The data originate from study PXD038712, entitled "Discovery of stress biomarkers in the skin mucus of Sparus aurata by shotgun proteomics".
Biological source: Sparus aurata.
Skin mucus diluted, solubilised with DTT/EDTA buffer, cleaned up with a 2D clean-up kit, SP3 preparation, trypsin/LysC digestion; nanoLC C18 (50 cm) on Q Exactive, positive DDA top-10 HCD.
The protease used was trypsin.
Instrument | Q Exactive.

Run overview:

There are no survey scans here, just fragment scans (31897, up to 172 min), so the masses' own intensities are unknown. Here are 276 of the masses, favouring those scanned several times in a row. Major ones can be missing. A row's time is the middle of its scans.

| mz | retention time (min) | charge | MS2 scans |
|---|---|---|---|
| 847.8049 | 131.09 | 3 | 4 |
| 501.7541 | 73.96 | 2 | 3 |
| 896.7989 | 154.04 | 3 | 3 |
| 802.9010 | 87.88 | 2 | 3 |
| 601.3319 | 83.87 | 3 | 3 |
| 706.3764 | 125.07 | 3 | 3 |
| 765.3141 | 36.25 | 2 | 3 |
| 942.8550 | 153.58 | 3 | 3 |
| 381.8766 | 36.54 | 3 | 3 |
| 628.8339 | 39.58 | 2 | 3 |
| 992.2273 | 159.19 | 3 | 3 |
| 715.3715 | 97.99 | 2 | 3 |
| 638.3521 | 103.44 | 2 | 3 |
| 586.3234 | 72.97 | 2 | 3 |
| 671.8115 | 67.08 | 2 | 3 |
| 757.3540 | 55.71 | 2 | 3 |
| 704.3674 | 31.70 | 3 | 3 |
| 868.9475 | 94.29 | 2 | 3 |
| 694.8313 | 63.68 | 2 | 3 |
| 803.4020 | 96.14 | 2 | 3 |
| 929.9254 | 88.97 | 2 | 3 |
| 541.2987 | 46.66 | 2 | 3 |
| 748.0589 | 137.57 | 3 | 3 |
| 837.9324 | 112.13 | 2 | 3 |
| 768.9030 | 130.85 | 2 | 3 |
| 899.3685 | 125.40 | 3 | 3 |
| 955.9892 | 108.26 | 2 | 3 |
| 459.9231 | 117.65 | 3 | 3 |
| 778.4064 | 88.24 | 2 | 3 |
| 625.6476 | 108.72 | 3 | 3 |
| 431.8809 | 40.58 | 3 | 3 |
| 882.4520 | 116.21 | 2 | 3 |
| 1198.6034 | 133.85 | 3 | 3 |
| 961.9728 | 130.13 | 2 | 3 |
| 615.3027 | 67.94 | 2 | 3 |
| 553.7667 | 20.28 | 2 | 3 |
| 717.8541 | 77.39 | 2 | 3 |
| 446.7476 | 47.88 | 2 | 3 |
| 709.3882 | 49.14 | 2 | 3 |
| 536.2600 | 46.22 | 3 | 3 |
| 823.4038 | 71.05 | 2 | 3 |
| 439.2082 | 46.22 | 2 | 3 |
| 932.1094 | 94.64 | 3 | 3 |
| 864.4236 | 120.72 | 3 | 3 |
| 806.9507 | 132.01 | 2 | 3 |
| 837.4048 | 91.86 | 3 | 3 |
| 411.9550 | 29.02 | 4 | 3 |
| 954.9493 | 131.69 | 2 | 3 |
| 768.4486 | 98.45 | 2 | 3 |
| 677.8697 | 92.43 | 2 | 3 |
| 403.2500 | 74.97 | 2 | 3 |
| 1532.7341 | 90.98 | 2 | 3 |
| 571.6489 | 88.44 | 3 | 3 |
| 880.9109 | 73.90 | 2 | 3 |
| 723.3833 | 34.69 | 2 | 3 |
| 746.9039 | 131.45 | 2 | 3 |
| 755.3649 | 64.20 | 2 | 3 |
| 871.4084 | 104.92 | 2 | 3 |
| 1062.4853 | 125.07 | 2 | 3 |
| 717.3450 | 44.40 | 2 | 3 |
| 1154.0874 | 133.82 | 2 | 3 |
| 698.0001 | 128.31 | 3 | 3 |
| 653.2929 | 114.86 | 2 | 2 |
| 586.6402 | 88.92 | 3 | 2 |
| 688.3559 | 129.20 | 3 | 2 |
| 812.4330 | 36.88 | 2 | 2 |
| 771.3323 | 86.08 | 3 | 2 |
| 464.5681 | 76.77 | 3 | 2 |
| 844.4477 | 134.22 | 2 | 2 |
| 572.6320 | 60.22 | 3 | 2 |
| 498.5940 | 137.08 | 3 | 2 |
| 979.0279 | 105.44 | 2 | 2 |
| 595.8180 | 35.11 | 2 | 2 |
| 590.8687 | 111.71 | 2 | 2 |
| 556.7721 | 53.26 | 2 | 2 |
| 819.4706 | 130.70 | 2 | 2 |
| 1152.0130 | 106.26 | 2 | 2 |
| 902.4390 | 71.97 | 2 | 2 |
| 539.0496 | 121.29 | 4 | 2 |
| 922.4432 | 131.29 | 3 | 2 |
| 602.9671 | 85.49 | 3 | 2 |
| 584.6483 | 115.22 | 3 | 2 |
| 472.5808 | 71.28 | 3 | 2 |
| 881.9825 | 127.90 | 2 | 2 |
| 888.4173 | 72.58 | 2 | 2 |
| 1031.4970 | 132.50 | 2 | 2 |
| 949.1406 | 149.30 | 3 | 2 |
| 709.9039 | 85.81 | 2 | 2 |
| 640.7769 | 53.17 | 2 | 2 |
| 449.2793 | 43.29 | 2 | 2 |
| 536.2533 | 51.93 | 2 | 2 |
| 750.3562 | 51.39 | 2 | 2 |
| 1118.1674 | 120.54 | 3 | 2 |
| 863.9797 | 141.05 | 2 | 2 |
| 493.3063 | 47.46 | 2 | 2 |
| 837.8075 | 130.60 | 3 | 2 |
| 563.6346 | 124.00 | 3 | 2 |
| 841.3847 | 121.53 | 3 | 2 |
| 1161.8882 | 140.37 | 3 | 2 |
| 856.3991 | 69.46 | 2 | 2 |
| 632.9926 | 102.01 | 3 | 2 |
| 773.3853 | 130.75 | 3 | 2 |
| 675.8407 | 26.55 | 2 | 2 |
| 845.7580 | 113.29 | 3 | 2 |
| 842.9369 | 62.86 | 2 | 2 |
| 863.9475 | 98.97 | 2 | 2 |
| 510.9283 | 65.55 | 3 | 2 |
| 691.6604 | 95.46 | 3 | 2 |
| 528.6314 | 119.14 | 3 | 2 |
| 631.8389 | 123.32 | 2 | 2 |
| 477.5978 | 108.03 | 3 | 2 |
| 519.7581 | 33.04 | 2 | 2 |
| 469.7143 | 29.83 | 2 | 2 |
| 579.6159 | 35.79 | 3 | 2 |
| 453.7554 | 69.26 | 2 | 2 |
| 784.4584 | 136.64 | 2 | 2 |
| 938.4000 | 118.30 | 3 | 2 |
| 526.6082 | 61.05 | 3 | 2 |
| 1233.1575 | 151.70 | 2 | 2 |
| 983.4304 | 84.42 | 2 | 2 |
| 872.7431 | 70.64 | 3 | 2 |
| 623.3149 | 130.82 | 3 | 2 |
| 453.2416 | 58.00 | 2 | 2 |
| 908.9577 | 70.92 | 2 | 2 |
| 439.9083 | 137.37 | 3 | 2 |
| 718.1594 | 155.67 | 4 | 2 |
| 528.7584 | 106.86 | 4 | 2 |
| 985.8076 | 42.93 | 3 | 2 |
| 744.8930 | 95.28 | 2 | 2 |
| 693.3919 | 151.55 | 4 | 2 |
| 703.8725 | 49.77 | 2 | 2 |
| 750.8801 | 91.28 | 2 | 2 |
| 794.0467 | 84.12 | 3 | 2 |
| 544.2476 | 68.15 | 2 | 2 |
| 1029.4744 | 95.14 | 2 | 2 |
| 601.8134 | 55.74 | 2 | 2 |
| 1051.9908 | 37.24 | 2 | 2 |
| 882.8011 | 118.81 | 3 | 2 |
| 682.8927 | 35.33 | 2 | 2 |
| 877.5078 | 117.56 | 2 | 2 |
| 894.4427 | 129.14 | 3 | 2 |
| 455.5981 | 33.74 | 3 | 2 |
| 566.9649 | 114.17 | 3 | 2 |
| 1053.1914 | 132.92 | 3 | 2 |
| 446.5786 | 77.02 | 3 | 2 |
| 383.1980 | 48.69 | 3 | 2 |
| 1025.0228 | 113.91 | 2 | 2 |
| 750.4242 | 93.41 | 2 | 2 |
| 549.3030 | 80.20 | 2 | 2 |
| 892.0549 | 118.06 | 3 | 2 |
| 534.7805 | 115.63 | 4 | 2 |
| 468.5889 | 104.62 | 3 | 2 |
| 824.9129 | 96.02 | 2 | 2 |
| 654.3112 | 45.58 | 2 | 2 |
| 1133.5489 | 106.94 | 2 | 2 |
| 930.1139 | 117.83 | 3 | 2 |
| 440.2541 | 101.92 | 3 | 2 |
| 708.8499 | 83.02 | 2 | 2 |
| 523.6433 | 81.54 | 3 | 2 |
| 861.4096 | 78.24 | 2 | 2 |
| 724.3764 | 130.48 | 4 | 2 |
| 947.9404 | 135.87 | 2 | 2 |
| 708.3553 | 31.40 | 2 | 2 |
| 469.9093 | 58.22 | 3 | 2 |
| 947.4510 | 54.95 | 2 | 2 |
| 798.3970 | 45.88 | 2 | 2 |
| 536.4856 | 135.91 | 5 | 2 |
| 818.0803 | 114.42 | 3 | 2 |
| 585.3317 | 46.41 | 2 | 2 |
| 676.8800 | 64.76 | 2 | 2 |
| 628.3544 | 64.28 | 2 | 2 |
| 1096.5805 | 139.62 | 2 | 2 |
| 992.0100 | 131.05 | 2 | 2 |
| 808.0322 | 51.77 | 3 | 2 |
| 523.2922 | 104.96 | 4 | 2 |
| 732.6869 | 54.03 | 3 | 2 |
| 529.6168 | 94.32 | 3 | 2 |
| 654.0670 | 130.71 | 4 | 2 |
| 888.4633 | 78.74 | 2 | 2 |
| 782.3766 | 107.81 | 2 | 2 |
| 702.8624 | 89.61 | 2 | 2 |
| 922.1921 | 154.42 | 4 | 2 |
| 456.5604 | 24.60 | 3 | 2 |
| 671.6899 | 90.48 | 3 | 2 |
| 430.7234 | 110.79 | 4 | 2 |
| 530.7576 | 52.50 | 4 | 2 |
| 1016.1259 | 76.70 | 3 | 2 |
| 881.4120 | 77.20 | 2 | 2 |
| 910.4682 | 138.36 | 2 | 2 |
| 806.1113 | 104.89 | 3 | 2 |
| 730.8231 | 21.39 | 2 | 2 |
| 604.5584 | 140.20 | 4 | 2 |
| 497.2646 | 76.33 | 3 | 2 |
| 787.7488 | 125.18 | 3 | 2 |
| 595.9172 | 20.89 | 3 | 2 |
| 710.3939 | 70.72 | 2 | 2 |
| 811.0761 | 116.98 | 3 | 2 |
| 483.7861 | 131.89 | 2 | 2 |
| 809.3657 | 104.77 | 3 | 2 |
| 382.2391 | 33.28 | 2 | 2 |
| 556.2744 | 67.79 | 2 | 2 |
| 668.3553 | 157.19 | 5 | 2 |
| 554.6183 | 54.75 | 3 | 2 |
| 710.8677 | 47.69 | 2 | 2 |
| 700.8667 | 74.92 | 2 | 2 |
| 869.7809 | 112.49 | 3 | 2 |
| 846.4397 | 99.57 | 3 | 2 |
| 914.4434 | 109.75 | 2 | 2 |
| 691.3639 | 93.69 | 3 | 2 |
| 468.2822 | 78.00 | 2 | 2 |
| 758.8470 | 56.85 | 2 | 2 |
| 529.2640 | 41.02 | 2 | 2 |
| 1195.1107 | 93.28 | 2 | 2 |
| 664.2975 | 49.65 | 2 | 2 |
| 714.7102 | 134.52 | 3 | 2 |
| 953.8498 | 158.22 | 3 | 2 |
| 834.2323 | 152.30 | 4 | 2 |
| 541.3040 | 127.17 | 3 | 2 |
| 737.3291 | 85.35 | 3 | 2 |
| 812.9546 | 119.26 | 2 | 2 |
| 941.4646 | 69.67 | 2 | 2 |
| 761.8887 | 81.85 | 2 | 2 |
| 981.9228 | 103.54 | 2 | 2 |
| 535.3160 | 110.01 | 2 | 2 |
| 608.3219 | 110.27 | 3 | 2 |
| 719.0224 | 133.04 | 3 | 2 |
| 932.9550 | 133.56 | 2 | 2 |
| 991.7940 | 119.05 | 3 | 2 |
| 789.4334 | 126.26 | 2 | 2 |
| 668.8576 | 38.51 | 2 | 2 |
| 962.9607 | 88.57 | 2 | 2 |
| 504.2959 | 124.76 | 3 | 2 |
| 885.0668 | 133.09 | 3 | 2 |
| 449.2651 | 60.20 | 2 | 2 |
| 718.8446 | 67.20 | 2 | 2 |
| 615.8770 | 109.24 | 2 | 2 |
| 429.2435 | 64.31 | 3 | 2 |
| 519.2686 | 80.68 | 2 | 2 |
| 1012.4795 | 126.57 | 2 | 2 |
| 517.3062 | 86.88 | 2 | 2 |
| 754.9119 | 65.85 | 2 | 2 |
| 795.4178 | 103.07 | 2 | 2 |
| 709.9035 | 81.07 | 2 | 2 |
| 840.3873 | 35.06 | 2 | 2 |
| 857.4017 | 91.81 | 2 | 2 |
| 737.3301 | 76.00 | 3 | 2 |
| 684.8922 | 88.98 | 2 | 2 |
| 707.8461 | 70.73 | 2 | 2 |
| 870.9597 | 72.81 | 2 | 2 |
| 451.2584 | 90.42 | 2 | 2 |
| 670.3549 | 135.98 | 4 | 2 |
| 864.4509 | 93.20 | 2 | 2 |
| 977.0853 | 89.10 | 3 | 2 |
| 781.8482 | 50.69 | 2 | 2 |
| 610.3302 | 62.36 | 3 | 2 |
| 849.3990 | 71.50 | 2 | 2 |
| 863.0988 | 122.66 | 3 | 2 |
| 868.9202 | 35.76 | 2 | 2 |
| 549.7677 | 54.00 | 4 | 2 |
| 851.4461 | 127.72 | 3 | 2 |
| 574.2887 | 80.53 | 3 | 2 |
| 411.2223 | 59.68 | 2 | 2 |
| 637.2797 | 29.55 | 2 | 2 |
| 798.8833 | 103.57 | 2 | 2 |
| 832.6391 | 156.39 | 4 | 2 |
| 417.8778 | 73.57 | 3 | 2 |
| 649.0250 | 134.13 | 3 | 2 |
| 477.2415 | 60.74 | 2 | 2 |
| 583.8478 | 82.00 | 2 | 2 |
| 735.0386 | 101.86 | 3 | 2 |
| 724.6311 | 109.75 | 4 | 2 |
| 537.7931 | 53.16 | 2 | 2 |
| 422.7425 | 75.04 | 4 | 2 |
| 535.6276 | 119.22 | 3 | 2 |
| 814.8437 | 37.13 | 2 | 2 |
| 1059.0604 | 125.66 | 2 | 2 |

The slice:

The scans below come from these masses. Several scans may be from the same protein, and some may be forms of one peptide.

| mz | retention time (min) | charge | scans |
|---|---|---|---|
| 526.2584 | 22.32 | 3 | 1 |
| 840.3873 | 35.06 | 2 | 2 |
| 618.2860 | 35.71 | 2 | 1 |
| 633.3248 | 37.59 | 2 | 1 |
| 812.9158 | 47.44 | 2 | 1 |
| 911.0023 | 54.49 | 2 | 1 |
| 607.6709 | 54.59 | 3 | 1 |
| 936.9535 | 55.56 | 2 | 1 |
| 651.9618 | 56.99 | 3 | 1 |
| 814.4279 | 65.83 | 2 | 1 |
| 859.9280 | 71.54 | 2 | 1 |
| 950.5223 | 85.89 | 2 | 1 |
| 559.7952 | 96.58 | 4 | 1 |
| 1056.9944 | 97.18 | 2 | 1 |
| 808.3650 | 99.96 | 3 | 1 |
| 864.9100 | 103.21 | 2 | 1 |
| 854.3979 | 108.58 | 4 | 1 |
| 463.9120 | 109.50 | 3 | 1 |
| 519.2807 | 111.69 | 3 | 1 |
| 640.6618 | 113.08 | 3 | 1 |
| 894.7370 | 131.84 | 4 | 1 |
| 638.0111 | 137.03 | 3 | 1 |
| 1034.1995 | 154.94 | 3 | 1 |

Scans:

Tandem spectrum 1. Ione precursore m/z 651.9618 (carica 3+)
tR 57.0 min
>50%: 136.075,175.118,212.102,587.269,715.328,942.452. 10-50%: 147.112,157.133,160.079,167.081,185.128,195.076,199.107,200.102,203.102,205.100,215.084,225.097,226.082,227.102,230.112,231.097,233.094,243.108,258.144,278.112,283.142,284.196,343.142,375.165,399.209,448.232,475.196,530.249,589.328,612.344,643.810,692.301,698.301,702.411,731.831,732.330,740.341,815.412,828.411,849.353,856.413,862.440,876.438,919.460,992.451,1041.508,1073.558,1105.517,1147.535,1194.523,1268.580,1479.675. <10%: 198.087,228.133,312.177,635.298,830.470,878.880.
Ions assigned: 136.075 Imm-Y, 175.118 y(1), 205.100 a(2), 212.102 int. NP, 215.084 b(2)-H2O, 225.097 int. SH, 228.133 int. NL, 230.112 int. TQ, 233.094 b(2), 243.108 int. QN, 278.112 int. NY, 312.177 y(2), 343.142 b(3)-H2O, 375.165 int. PNY, 399.209 y(3), 475.196 b(4), 530.249 y(4), 587.269 y(5), 698.301 y(6)-NH3, 715.328 y(6), 731.831 y(12)-NH3^2+, 732.330 y(12)-NH3^2+ M+1, 740.341 y(12)^2+, 828.411 y(7), 849.353 b(7), 942.452 y(8), 1105.517 y(9), 1268.580 y(10), 1479.675 y(12)
Suggested sequence: MTQNPNYYNLQGMSHR
Match probability: 0.99
Source protein: U5 small nuclear ribonucleoprotein 200 kDa helicase (SNRNP200, A0A671XRR3)

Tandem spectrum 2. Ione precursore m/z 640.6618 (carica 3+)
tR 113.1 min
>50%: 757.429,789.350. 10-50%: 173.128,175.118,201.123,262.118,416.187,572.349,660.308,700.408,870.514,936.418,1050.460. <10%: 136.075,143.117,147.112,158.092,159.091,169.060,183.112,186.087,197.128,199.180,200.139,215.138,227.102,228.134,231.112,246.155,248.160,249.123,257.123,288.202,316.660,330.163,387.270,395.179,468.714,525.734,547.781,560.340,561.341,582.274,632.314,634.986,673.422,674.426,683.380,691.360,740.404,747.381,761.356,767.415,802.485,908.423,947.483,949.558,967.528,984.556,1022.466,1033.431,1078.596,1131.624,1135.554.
Ions assigned: 158.092 y(1)-NH3, 175.118 y(1), 186.087 int. GQ, 200.139 int. NI-CO, 228.134 int. NI, 257.123 b(5)^2+, 262.118 int. FN, 288.202 y(2), 387.270 y(3), 395.179 b(7)^2+, 416.187 b(4), 468.714 b(8)^2+, 525.734 b(9)^2+, 572.349 y(5), 582.274 b(10)^2+, 632.314 a(6), 634.986 p-NH3^3+, 660.308 b(6), 683.380 y(6)-NH3, 700.408 y(6), 740.404 y(7)-NH3, 757.429 y(7), 761.356 a(7), 789.350 b(7), 870.514 y(8), 908.423 a(8), 936.418 b(8), 967.528 y(9)-NH3, 984.556 y(9), 1022.466 a(9), 1033.431 b(9)-NH3, 1050.460 b(9), 1131.624 y(10)
Suggested sequence: DRGSPFEFNIGQGQVIR
Match probability: 0.99
Source protein: peptidylprolyl isomerase (LOC115572251, A0A671TUY9)

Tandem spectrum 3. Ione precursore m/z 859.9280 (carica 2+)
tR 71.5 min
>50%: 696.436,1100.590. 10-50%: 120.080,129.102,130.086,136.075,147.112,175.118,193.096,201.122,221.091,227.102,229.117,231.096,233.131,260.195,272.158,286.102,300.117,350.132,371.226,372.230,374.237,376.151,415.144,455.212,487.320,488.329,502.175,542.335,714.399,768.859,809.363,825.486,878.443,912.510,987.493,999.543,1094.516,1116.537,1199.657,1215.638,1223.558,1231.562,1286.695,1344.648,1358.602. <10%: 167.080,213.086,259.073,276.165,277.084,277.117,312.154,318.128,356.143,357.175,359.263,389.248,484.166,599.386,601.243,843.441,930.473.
Ions assigned: 175.118 y(1), 276.165 y(2), 286.102 b(3)-H2O, 300.117 int. TES-H2O, 318.128 int. TES, 389.248 y(3), 415.144 b(4)-H2O, 502.175 b(5)-H2O, 599.386 y(5), 601.243 b(6)-H2O, 696.436 y(6), 825.486 y(7), 912.510 y(8), 999.543 y(9), 1100.590 y(10), 1199.657 y(11), 1286.695 y(12)
Suggested sequence: SDTESVTSSEPPILTR
Match probability: 0.99
Source protein: MAP kinase-activating death domain protein (MADD, A0A671Y361)
Probable second peptide in the scan: VEM[Oxidation]IDEGSEPEEVIK/2 at m/z 860.40, with 147.112 y(1), 229.117 b(2), 260.195 y(2), 359.263 y(3), 376.151 b(3), 714.399 y(6), 843.441 y(7), 930.473 y(8), 987.493 y(9), 1116.537 y(10), 1231.562 y(11), 1344.648 y(12)

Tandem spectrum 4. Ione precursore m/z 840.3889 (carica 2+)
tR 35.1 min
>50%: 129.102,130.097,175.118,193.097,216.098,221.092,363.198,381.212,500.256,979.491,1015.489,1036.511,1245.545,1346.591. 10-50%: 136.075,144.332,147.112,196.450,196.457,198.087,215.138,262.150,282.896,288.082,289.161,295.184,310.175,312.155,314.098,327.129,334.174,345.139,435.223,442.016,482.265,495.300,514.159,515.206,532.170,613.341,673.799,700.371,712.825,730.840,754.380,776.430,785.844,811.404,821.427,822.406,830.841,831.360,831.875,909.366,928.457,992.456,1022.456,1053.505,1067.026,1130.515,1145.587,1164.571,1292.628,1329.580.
Ions assigned: 136.075 Imm-Y, 175.118 y(1), 193.097 a(2), 221.092 b(2), 262.150 y(2), 334.174 b(3), 363.198 y(3), 435.223 b(4), 500.256 y(4), 613.341 y(5), 673.799 y(12)^2+, 700.371 y(6), 831.875 p-NH3^2+, 928.457 y(8), 1015.489 y(9), 1130.515 y(10), 1245.545 y(11), 1346.591 y(12)
Suggested sequence: GYLTDDSNNSLHTSR
Match probability: 0.90
Source protein: FMR1 autosomal homolog 2 (FXR2, A0A671XTU1)

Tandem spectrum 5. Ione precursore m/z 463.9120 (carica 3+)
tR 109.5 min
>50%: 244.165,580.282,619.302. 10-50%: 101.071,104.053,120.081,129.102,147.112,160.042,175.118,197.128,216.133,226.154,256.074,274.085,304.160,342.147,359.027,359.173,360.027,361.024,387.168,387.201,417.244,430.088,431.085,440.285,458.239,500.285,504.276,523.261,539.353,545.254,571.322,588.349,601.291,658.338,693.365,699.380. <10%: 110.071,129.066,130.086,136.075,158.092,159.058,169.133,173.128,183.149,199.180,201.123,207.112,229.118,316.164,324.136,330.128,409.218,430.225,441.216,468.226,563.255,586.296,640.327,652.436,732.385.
Ions assigned: 158.092 y(1)-NH3, 175.118 y(1), 216.133 b(2), 304.160 y(2), 330.128 int. VDD, 417.244 y(3), 430.225 b(4), 458.239 p-NH3^3+, 504.276 y(4), 545.254 b(5), 601.291 y(5)-H2O, 619.302 y(5), 640.327 b(6)-H2O, 658.338 b(6), 732.385 y(6)
Suggested sequence: SKVDDLLDSLER
Match probability: 0.99
Source protein: Heterogeneous nuclear ribonucleoprotein C (LOC115572462, A0A671WNG3)

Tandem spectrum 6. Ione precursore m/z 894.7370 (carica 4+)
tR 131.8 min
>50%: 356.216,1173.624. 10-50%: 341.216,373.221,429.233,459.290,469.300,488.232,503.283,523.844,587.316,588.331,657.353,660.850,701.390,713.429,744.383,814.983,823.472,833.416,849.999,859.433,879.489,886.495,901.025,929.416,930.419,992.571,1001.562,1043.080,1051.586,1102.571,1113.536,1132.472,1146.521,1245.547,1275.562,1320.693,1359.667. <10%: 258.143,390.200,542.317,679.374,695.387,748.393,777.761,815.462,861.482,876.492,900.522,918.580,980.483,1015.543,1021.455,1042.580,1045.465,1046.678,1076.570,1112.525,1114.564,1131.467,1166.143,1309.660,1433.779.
Ions assigned: -
Suggested sequence: unassigned

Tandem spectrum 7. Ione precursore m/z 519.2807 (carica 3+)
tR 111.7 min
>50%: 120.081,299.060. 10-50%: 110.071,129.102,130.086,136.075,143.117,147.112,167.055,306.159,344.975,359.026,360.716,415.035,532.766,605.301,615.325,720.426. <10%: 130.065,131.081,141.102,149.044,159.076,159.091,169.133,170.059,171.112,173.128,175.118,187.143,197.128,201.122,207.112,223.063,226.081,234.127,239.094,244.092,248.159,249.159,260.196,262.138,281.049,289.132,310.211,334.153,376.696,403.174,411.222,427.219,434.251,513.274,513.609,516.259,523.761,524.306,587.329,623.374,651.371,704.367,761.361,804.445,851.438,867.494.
Ions assigned: 110.071 Imm-H, 129.102 y(1)-H2O, 130.086 y(1)-NH3, 147.112 y(1), 262.138 y(2), 376.696 b(6)^2+, 403.174 b(3), 427.219 b(7)^2+, 513.274 p-H2O^3+, 513.609 p-H2O^3+ M+1, 516.259 b(4), 532.766 b(10)-H2O^2+, 587.329 a(5), 615.325 b(5), 804.445 y(8)
Suggested sequence: RMDLVHTAASVLDK
Match probability: 0.99
Source protein: U5 small nuclear ribonucleoprotein 200 kDa helicase (SNRNP200, A0A671XRR3)

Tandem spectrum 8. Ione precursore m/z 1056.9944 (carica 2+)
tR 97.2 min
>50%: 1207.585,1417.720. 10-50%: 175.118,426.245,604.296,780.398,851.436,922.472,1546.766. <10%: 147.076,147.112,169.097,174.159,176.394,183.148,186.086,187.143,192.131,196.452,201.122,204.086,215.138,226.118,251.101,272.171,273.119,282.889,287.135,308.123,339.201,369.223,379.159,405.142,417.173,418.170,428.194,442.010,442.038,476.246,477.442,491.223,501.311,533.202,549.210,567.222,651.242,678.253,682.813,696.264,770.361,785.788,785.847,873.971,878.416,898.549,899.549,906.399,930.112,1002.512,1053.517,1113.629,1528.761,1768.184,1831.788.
Ions assigned: 169.097 int. AP, 175.118 y(1), 226.118 int. PQ, 251.101 int. YS, 272.171 y(2), 308.123 int. YSG, 369.223 y(3), 379.159 b(4), 405.142 int. SGME, 418.170 b(5)-H2O, 426.245 y(4), 428.194 int. PGMAA, 549.210 b(6)-H2O, 567.222 b(6), 604.296 y(12)^2+, 678.253 b(7)-H2O, 696.264 b(7), 780.398 y(7), 851.436 y(8), 906.399 b(9), 922.472 y(9), 1053.517 y(10), 1207.585 y(12), 1417.720 y(14), 1528.761 y(15)-H2O, 1546.766 y(15)
Suggested sequence: GAYSGMEPLPGMAAPQEGPPR
Match probability: 0.99
Source protein: Interferon regulatory factor 2 binding protein 1 (IRF2BP1, A0A671WQ58)

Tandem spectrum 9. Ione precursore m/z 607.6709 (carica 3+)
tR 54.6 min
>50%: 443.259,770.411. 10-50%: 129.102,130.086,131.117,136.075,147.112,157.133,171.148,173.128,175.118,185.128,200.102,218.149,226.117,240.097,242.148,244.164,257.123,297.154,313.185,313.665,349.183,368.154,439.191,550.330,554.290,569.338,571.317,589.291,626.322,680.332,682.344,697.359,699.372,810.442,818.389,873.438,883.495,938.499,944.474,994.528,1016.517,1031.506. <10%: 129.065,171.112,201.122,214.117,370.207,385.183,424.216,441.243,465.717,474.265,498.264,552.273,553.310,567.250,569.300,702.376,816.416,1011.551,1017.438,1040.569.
Ions assigned: 129.102 y(1)-H2O, 130.086 y(1)-NH3, 147.112 y(1), 200.102 int. QA, 201.122 y(2)-NH3, 218.149 y(2), 226.117 int. QP, 242.148 b(2), 257.123 int. QQ, 297.154 int. PQA, 313.185 int. QAL, 370.207 b(3), 385.183 int. QQQ, 441.243 int. QQAL, 443.259 y(4), 498.264 b(4), 554.290 y(5)-NH3, 571.317 y(5), 626.322 b(5), 680.332 b(6)-NH3, 682.344 y(6)-NH3, 697.359 b(6), 699.372 y(6), 770.411 y(7), 810.442 b(7), 883.495 y(8), 938.499 b(8), 994.528 y(9)-NH3, 1011.551 y(9)
Suggested sequence: LQQQQALQLAQQPQAK
Match probability: 0.99
Source protein: GRB10 interacting GYF protein 2 (GIGYF2, A0A671Z0I3)
Probable second peptide in the scan: ALSAGNIDEAVR/2 at m/z 608.32, with 175.118 y(1), 185.128 b(2), 474.265 y(4), 589.291 y(5), 702.376 y(6), 816.416 y(7), 873.438 y(8), 944.474 y(9), 1031.506 y(10)

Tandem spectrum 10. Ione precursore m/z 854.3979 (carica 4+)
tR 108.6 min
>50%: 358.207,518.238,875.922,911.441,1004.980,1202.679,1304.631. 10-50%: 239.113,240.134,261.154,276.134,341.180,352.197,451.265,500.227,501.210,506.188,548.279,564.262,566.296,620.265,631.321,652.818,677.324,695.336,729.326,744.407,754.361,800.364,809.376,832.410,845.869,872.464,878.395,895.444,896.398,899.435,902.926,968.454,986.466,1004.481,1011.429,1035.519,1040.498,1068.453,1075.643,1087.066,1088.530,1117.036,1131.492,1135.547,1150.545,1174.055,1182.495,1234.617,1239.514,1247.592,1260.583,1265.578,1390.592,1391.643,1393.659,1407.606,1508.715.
Ions assigned: -
Suggested sequence: no reliable match

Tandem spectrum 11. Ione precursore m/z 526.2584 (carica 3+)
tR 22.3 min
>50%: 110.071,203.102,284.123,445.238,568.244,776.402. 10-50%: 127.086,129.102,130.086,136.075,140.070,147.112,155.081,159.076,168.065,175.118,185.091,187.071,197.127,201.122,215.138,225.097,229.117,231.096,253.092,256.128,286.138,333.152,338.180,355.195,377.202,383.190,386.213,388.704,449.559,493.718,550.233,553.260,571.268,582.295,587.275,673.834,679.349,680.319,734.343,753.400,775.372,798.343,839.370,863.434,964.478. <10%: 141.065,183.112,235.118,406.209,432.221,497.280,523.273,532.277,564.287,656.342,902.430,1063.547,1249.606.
Ions assigned: 110.071 Imm-H, 129.102 y(1)-H2O, 130.086 y(1)-NH3, 147.112 y(1), 203.102 a(2), 231.096 b(2), 284.123 int. EPG, 286.138 int. GEV, 383.190 int. PGEV, 388.704 y(7)^2+, 432.221 y(8)^2+, 445.238 y(4), 449.559 y(13)^3+, 523.273 y(10)-H2O^2+, 532.277 y(10)^2+, 564.287 y(5)-H2O, 571.268 int. PGEVTS, 582.295 y(5), 673.834 y(13)^2+, 679.349 y(6), 776.402 y(7), 863.434 y(8), 964.478 y(9), 1063.547 y(10), 1249.606 y(12)
Suggested sequence: TEPGEVTSPPHPSNK
Match probability: 0.99
Source protein: Heterogeneous nuclear ribonucleoprotein C (LOC115572462, A0A671WNG3)

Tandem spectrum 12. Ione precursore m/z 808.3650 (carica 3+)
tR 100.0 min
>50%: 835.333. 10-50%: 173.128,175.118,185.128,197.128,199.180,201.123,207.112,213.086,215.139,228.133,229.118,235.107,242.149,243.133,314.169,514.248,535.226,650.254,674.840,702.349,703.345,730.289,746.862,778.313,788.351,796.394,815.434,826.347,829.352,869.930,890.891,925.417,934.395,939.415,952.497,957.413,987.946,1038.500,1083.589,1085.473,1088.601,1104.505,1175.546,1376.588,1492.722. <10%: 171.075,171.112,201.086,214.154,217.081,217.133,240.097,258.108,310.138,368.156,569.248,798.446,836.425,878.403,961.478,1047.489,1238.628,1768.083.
Ions assigned: 175.118 y(1), 228.133 a(3), 242.149 int. AGL, 535.226 y(4), 650.254 y(5), 730.289 b(7), 778.313 y(6), 829.352 b(8), 835.333 y(7), 934.395 y(8), 939.415 b(9)-H2O, 957.413 b(9), 1047.489 y(9), 1085.473 b(10), 1104.505 y(10), 1175.546 y(11), 1376.588 b(13)
Suggested sequence: GPTDETEVQQYAGLVGQDC[Carbamidomethyl]AER
Match probability: 0.99
Source protein: Arginyl-tRNA--protein transferase 1 (ATE1, A0A671WXU5)

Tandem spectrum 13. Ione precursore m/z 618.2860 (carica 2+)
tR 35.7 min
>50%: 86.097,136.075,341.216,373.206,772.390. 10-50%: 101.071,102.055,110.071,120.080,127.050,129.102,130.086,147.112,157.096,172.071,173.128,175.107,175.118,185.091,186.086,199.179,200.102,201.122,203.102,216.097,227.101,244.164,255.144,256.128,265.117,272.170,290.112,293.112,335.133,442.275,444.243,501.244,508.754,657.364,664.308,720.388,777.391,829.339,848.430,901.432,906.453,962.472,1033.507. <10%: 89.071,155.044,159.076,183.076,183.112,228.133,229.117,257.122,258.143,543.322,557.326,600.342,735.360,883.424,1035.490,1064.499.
Ions assigned: 86.097 Imm-L/I, 102.055 Imm-E, 136.075 Imm-Y, 155.044 b(2)-NH3, 172.071 b(2), 175.118 y(1), 216.097 int. GGT, 255.144 y(2)-NH3, 272.170 y(2), 335.133 b(3), 442.275 y(4), 543.322 y(5), 600.342 y(6), 657.364 y(7), 772.390 y(8), 883.424 y(9)-H2O, 901.432 y(9), 1064.499 y(10)
Suggested sequence: GNYEDGGTGLPR
Match probability: 0.99
Source protein: GRB10 interacting GYF protein 2 (GIGYF2, A0A671Z0I3)
Probable second peptide in the scan: LSQGEYIAPEK/2 at m/z 617.82, with 147.112 y(1), 201.122 b(2), 373.206 y(3), 444.243 y(4), 557.326 y(5), 720.388 y(6), 906.453 y(8)

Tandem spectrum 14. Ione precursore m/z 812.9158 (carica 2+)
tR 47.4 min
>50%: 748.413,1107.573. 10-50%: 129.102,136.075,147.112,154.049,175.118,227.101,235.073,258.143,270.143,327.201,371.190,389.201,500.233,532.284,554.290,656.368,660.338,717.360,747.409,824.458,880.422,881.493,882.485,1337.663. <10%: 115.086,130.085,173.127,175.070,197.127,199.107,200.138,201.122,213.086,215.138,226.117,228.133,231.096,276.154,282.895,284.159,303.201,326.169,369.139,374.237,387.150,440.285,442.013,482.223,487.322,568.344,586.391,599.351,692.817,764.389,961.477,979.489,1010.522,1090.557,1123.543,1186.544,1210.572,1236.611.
Ions assigned: 129.102 y(1)-H2O, 130.085 y(1)-NH3, 147.112 y(1), 173.127 int. SI-CO, 175.070 b(2), 197.127 int. IT-H2O, 199.107 int. EP-CO, 200.138 int. NI-CO, 201.122 int. SI, 213.086 int. TE-H2O, 215.138 int. IT, 226.117 int. GPA, 227.101 int. EP, 228.133 int. NI, 231.096 int. TE, 258.143 y(2)-NH3, 270.143 b(3)-H2O, 371.190 b(4)-H2O, 389.201 b(4), 500.233 b(5)-H2O, 554.290 y(11)^2+, 599.351 y(5), 656.368 y(6), 717.360 y(14)-NH3^2+, 824.458 y(8), 1010.522 y(10), 1090.557 y(11)-NH3, 1107.573 y(11), 1236.611 y(12), 1337.663 y(13)
Suggested sequence: SSITEPEGPAGPNIQK
Match probability: 0.99
Source protein: Tumor protein p53 binding protein, 2a (TP53BP2, A0A671YSS8)

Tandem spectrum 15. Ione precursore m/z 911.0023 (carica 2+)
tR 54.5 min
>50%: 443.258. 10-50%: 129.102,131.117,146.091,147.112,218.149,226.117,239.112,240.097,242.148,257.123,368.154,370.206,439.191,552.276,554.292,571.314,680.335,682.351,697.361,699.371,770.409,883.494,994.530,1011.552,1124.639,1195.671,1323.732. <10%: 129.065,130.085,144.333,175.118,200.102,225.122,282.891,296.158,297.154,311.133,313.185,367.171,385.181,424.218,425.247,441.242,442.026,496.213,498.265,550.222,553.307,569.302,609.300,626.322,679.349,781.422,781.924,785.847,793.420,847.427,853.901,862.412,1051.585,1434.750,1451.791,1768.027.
The same neutral mass as scan 9, in a different charge state and at about the same time. Recurring here: scan 9's y(1), y(2), y(4), y(5), y(6), y(7), y(8) and y(9).
Ions assigned: 129.102 y(1)-H2O, 130.085 y(1)-NH3, 147.112 y(1), 200.102 int. QA, 218.149 y(2), 225.122 b(2)-NH3, 226.117 int. QP, 242.148 b(2), 257.123 int. QQ, 297.154 int. PQA, 313.185 int. QAL, 370.206 b(3), 385.181 int. QQQ, 425.247 y(4)-H2O, 441.242 int. QQAL, 443.258 y(4), 498.265 b(4), 554.292 y(5)-NH3, 571.314 y(5), 609.300 b(5)-NH3, 626.322 b(5), 679.349 b(6)-H2O, 680.335 b(6)-NH3, 682.351 y(6)-NH3, 697.361 b(6), 699.371 y(6), 770.409 y(7), 793.420 b(7)-NH3, 883.494 y(8), 994.530 y(9)-NH3, 1011.552 y(9), 1051.585 b(9), 1124.639 y(10), 1195.671 y(11), 1323.732 y(12), 1434.750 y(13)-NH3, 1451.791 y(13)
Suggested sequence: LQQQQALQLAQQPQAK
Match probability: 0.99
Source protein: GRB10 interacting GYF protein 2 (GIGYF2, A0A671Z0I3)

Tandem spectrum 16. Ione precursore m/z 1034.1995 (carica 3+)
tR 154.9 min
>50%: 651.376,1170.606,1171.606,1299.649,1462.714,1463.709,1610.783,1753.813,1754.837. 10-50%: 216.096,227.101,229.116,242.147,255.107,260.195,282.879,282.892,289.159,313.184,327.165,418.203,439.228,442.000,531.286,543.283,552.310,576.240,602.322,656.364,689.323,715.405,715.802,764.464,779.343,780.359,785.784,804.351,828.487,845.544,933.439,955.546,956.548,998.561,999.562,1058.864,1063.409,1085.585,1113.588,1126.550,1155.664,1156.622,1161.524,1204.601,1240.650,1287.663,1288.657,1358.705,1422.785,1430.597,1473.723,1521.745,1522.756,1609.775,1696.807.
Ions assigned: -
Suggested sequence: no peptide assigned
Seems to contain ions of: ALQGSFYEGDAYIVLYTR/2 at m/z 1033.52, with 313.184 b(3), 439.228 y(3), 552.310 y(4), 764.464 y(6), 998.561 y(8), 1113.588 y(9), 1299.649 y(11), 1462.714 y(12)

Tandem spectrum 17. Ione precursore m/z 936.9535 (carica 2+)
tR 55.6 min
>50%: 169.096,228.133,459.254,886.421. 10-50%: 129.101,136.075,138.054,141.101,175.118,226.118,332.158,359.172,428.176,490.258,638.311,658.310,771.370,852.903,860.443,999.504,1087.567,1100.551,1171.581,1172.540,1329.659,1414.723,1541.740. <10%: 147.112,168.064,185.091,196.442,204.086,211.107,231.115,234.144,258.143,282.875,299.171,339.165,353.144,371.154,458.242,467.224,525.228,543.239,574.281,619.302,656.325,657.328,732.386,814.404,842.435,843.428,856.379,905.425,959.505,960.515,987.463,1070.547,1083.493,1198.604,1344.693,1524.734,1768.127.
Ions assigned: 129.101 y(1)-H2O, 136.075 Imm-Y, 141.101 a(2), 147.112 y(1), 169.096 b(2), 185.091 int. PS, 226.118 int. PQ, 234.144 y(2), 332.158 b(3), 371.154 int. PDGT, 428.176 int. PSQD, 459.254 y(4), 525.228 int. PSQDP, 543.239 int. PDGTAT, 574.281 y(5), 656.325 y(13)-H2O^2+, 771.370 y(15)^2+, 852.903 y(16)^2+, 856.379 b(9)-H2O, 886.421 y(8), 987.463 b(10), 999.504 y(9), 1100.551 y(10), 1171.581 y(11), 1329.659 y(13), 1541.740 y(15)
Suggested sequence: PAYPDGTATLPSQDPQSK
Match probability: 0.99
Source protein: Tumor protein p53 binding protein, 2a (TP53BP2, A0A671YSS8)

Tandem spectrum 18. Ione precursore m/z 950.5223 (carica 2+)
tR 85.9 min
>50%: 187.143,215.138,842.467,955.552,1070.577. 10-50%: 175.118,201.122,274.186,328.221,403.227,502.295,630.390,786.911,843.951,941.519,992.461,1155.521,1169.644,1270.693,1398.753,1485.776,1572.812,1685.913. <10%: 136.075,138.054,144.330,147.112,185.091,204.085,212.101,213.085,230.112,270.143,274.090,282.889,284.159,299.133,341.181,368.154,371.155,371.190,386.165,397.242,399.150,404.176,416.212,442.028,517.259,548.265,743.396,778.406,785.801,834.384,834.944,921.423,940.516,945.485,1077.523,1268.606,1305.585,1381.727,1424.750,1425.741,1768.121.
Ions assigned: 187.143 a(2), 213.085 y(2)-NH3, 215.138 b(2), 230.112 y(2), 299.133 y(3)-H2O, 328.221 b(3), 397.242 b(4)-H2O, 517.259 y(5), 743.396 y(14)^2+, 778.406 y(15)-NH3^2+, 786.911 y(15)^2+, 834.944 y(16)-NH3^2+, 941.519 p-H2O^2+, 1270.693 b(12), 1485.776 y(14), 1572.812 y(15), 1685.913 y(16)
Suggested sequence: LTLSLFHGVSSQLSLSNP
Match probability: 0.45
Source protein: Dedicator of cytokinesis 5 (DOCK5, A0A671X2U2), if the peptide is right

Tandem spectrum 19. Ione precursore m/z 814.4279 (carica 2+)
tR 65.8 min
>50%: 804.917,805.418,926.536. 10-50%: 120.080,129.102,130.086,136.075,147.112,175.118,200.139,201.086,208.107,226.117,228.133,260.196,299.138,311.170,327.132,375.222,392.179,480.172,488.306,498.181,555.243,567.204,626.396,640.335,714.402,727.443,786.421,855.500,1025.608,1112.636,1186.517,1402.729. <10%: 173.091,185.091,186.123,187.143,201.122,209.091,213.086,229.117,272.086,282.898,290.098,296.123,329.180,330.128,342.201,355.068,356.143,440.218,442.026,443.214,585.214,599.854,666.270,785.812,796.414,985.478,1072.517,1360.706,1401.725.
Ions assigned: 175.118 y(1), 208.107 b(2)-H2O, 209.091 b(2)-NH3, 226.117 b(2), 272.086 int. SSD-H2O, 290.098 int. SSD, 296.123 b(3)-NH3, 498.181 b(5)-NH3, 585.214 b(6)-NH3, 626.396 y(5), 727.443 y(6), 804.917 p-H2O^2+, 805.418 p-H2O^2+ M+1, 855.500 y(7), 926.536 y(8), 1025.608 y(9), 1112.636 y(10), 1401.725 y(13), 1402.729 y(13) M+1
Suggested sequence: QPSSDSVAQTPQLLR at M+1
Match probability: 0.99
Source protein: MAP kinase-activating death domain protein (MADD, A0A671Y361)

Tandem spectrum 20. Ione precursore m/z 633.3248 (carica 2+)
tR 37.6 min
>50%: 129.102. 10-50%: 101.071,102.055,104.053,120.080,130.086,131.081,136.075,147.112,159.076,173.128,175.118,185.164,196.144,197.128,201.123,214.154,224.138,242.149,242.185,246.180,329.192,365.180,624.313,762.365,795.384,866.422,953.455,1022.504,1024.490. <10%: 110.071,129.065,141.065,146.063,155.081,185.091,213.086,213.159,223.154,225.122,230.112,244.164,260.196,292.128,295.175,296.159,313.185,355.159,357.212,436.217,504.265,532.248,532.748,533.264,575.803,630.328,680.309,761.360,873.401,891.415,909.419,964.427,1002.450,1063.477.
Ions assigned: 101.071 a(1), 102.055 Imm-E, 129.102 y(1)-H2O, 130.086 y(1)-NH3, 131.081 int. AS-CO, 136.075 Imm-Y, 141.065 int. AS-H2O, 147.112 y(1), 159.076 int. AS, 214.154 a(2), 224.138 b(2)-H2O, 225.122 b(2)-NH3, 230.112 int. ASA, 242.149 b(2), 246.180 y(2), 292.128 int. YQ, 295.175 b(3)-H2O, 296.159 b(3)-NH3, 313.185 b(3), 357.212 y(3)-H2O, 504.265 y(4), 624.313 p-H2O^2+, 795.384 y(6), 866.422 y(7), 873.401 b(8)-H2O, 891.415 b(8), 953.455 y(8), 1002.450 b(9)-H2O, 1024.490 y(9)
Suggested sequence: QLASAYQEEVK
Match probability: 0.99
Source protein: FMR1 autosomal homolog 2 (FXR2, A0A671XTU1)

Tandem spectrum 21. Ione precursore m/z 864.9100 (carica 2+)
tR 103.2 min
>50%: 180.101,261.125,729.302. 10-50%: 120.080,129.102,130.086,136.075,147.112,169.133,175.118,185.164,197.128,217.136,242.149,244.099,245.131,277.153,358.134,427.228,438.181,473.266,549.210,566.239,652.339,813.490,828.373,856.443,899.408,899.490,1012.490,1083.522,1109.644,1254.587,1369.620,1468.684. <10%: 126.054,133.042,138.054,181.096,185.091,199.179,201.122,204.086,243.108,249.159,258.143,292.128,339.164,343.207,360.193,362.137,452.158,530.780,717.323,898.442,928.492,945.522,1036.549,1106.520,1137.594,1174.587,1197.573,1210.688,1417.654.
Ions assigned: -
Suggested sequence: unknown

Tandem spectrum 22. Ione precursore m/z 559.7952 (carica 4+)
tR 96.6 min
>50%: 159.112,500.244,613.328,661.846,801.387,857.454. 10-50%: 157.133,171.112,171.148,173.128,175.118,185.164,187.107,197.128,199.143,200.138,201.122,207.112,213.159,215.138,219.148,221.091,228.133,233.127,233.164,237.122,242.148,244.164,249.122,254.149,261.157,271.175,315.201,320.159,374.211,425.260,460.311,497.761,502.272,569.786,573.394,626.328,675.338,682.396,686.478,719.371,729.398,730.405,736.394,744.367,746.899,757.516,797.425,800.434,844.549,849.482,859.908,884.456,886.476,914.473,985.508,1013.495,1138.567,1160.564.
Ions assigned: 171.112 int. GL, 175.118 y(1), 200.138 int. NI-CO, 228.133 int. NI, 242.148 int. IQ, 374.211 y(3), 497.761 y(9)^2+, 500.244 b(4), 502.272 y(4), 569.786 y(11)^2+, 613.328 b(5), 626.328 y(12)^2+, 661.846 y(13)^2+, 729.398 y(6), 744.367 b(6), 746.899 y(15)^2+, 800.434 y(7), 801.387 b(7), 857.454 y(8), 886.476 a(8), 914.473 b(8), 985.508 b(9), 1138.567 y(11)
Suggested sequence: VREDLMGLAIGSHGANIQQAR
Match probability: 0.99
Source protein: FMR1 autosomal homolog 2 (FXR2, A0A671XTU1)
Probable second peptide in the scan: YGVVVFESDSGIIHR/3 at m/z 559.96, with 221.091 b(2), 320.159 b(3), 425.260 y(3), 682.396 y(6), 797.425 y(7), 884.456 y(8), 1013.495 y(9), 1160.564 y(10)

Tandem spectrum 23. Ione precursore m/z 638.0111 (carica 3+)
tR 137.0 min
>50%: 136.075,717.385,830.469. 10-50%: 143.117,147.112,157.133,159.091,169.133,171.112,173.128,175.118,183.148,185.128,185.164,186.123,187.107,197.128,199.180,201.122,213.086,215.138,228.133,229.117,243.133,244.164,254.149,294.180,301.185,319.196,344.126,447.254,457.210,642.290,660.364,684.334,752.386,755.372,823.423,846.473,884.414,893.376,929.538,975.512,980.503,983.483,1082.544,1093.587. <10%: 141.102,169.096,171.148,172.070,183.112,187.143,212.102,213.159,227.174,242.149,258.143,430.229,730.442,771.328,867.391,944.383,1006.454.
Ions assigned: 143.117 int. LG-CO, 147.112 y(1), 171.112 int. LG, 172.070 int. GN, 183.148 a(2), 185.164 int. VL-CO, 201.122 y(2)-NH3, 213.086 int. PD, 213.159 int. VL, 228.133 int. LN, 229.117 int. EV, 301.185 y(3)-H2O, 319.196 y(3), 344.126 int. PDM, 430.229 y(4)-NH3, 447.254 y(4), 457.210 b(4), 642.290 int. PDMLNA, 660.364 y(6), 684.334 b(6), 717.385 y(7), 755.372 b(7), 830.469 y(8), 867.391 b(8)-NH3, 884.414 b(8), 929.538 y(9), 983.483 b(9), 1082.544 b(10)
Suggested sequence: LPDMLNAEVVLGNVQTAK
Match probability: 0.99
Source protein: U5 small nuclear ribonucleoprotein 200 kDa helicase (SNRNP200, A0A671XRR3)

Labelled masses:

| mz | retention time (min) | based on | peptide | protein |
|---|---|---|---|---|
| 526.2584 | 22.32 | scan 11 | TEPGEVTSPPHPSNK | Heterogeneous nuclear ribonucleoprotein C (A0A671WNG3) |
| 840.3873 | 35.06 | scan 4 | GYLTDDSNNSLHTSR | FXR2 |
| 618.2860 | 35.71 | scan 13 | GNYEDGGTGLPR | GIGYF2 |
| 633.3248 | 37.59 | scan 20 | QLASAYQEEVK | FXR2 |
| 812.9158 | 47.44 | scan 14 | SSITEPEGPAGPNIQK | TP53BP2 |
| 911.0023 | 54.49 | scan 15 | LQQQQALQLAQQPQAK | GIGYF2 |
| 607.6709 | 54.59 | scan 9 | LQQQQALQLAQQPQAK | GIGYF2 |
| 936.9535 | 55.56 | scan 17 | PAYPDGTATLPSQDPQSK | TP53BP2 |
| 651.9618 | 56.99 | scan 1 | MTQNPNYYNLQGMSHR | SNRNP200 |
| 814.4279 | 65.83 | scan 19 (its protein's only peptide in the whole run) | QPSSDSVAQTPQLLR at M+1 | MADD (rests on one peptide) |
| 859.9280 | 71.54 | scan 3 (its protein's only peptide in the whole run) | SDTESVTSSEPPILTR | MADD (rests on one peptide) |
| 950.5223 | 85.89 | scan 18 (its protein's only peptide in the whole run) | LTLSLFHGVSSQLSLSNP (only a guess) | DOCK5, if the peptide is right (rests on one peptide) |
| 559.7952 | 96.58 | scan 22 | VREDLMGLAIGSHGANIQQAR | FXR2 |
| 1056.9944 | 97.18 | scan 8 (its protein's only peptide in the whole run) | GAYSGMEPLPGMAAPQEGPPR | IRF2BP1 (rests on one peptide) |
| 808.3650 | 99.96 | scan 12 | GPTDETEVQQYAGLVGQDC[Carbamidomethyl]AER | ATE1 |
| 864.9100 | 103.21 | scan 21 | not assigned | - |
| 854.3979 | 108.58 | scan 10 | not assigned | - |
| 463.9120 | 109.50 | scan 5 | SKVDDLLDSLER | Heterogeneous nuclear ribonucleoprotein C (A0A671WNG3) |
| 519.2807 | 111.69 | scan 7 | RMDLVHTAASVLDK | SNRNP200 |
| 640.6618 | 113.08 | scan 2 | DRGSPFEFNIGQGQVIR | peptidylprolyl isomerase (A0A671TUY9) |
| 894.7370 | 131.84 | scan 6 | not assigned | - |
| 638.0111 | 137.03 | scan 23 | LPDMLNAEVVLGNVQTAK | SNRNP200 |
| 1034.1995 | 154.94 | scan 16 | not assigned | - |

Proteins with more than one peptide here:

- Scans 1, 7 and 23: 3 peptides of U5 small nuclear ribonucleoprotein 200 kDa helicase (SNRNP200, A0A671XRR3). These scans cover residues 895-912, 951-964 and 1762-1777 of its 2136 residues.
- Scans 3 and 19: 2 peptides of MAP kinase-activating death domain protein (MADD, A0A671Y361). These scans cover residues 21-35 and 1210-1225 of its 1693 residues.
- Scans 4, 20 and 22: 3 peptides of FMR1 autosomal homolog 2 (FXR2, A0A671XTU1). These scans cover residues 214-245 and 415-429 of its 675 residues.
- Scans 5 and 11: 2 peptides of Heterogeneous nuclear ribonucleoprotein C (LOC115572462, A0A671WNG3). These scans cover residues 207-218 and 233-247 of its 327 residues.
- Scans 9, 13 and 15: 2 peptides of GRB10 interacting GYF protein 2 (GIGYF2, A0A671Z0I3). These scans cover residues 248-259 and 1035-1050 of its 1353 residues.
- Scans 14 and 17: 2 peptides of Tumor protein p53 binding protein, 2a (TP53BP2, A0A671YSS8). These scans cover residues 385-402 and 720-735 of its 1129 residues.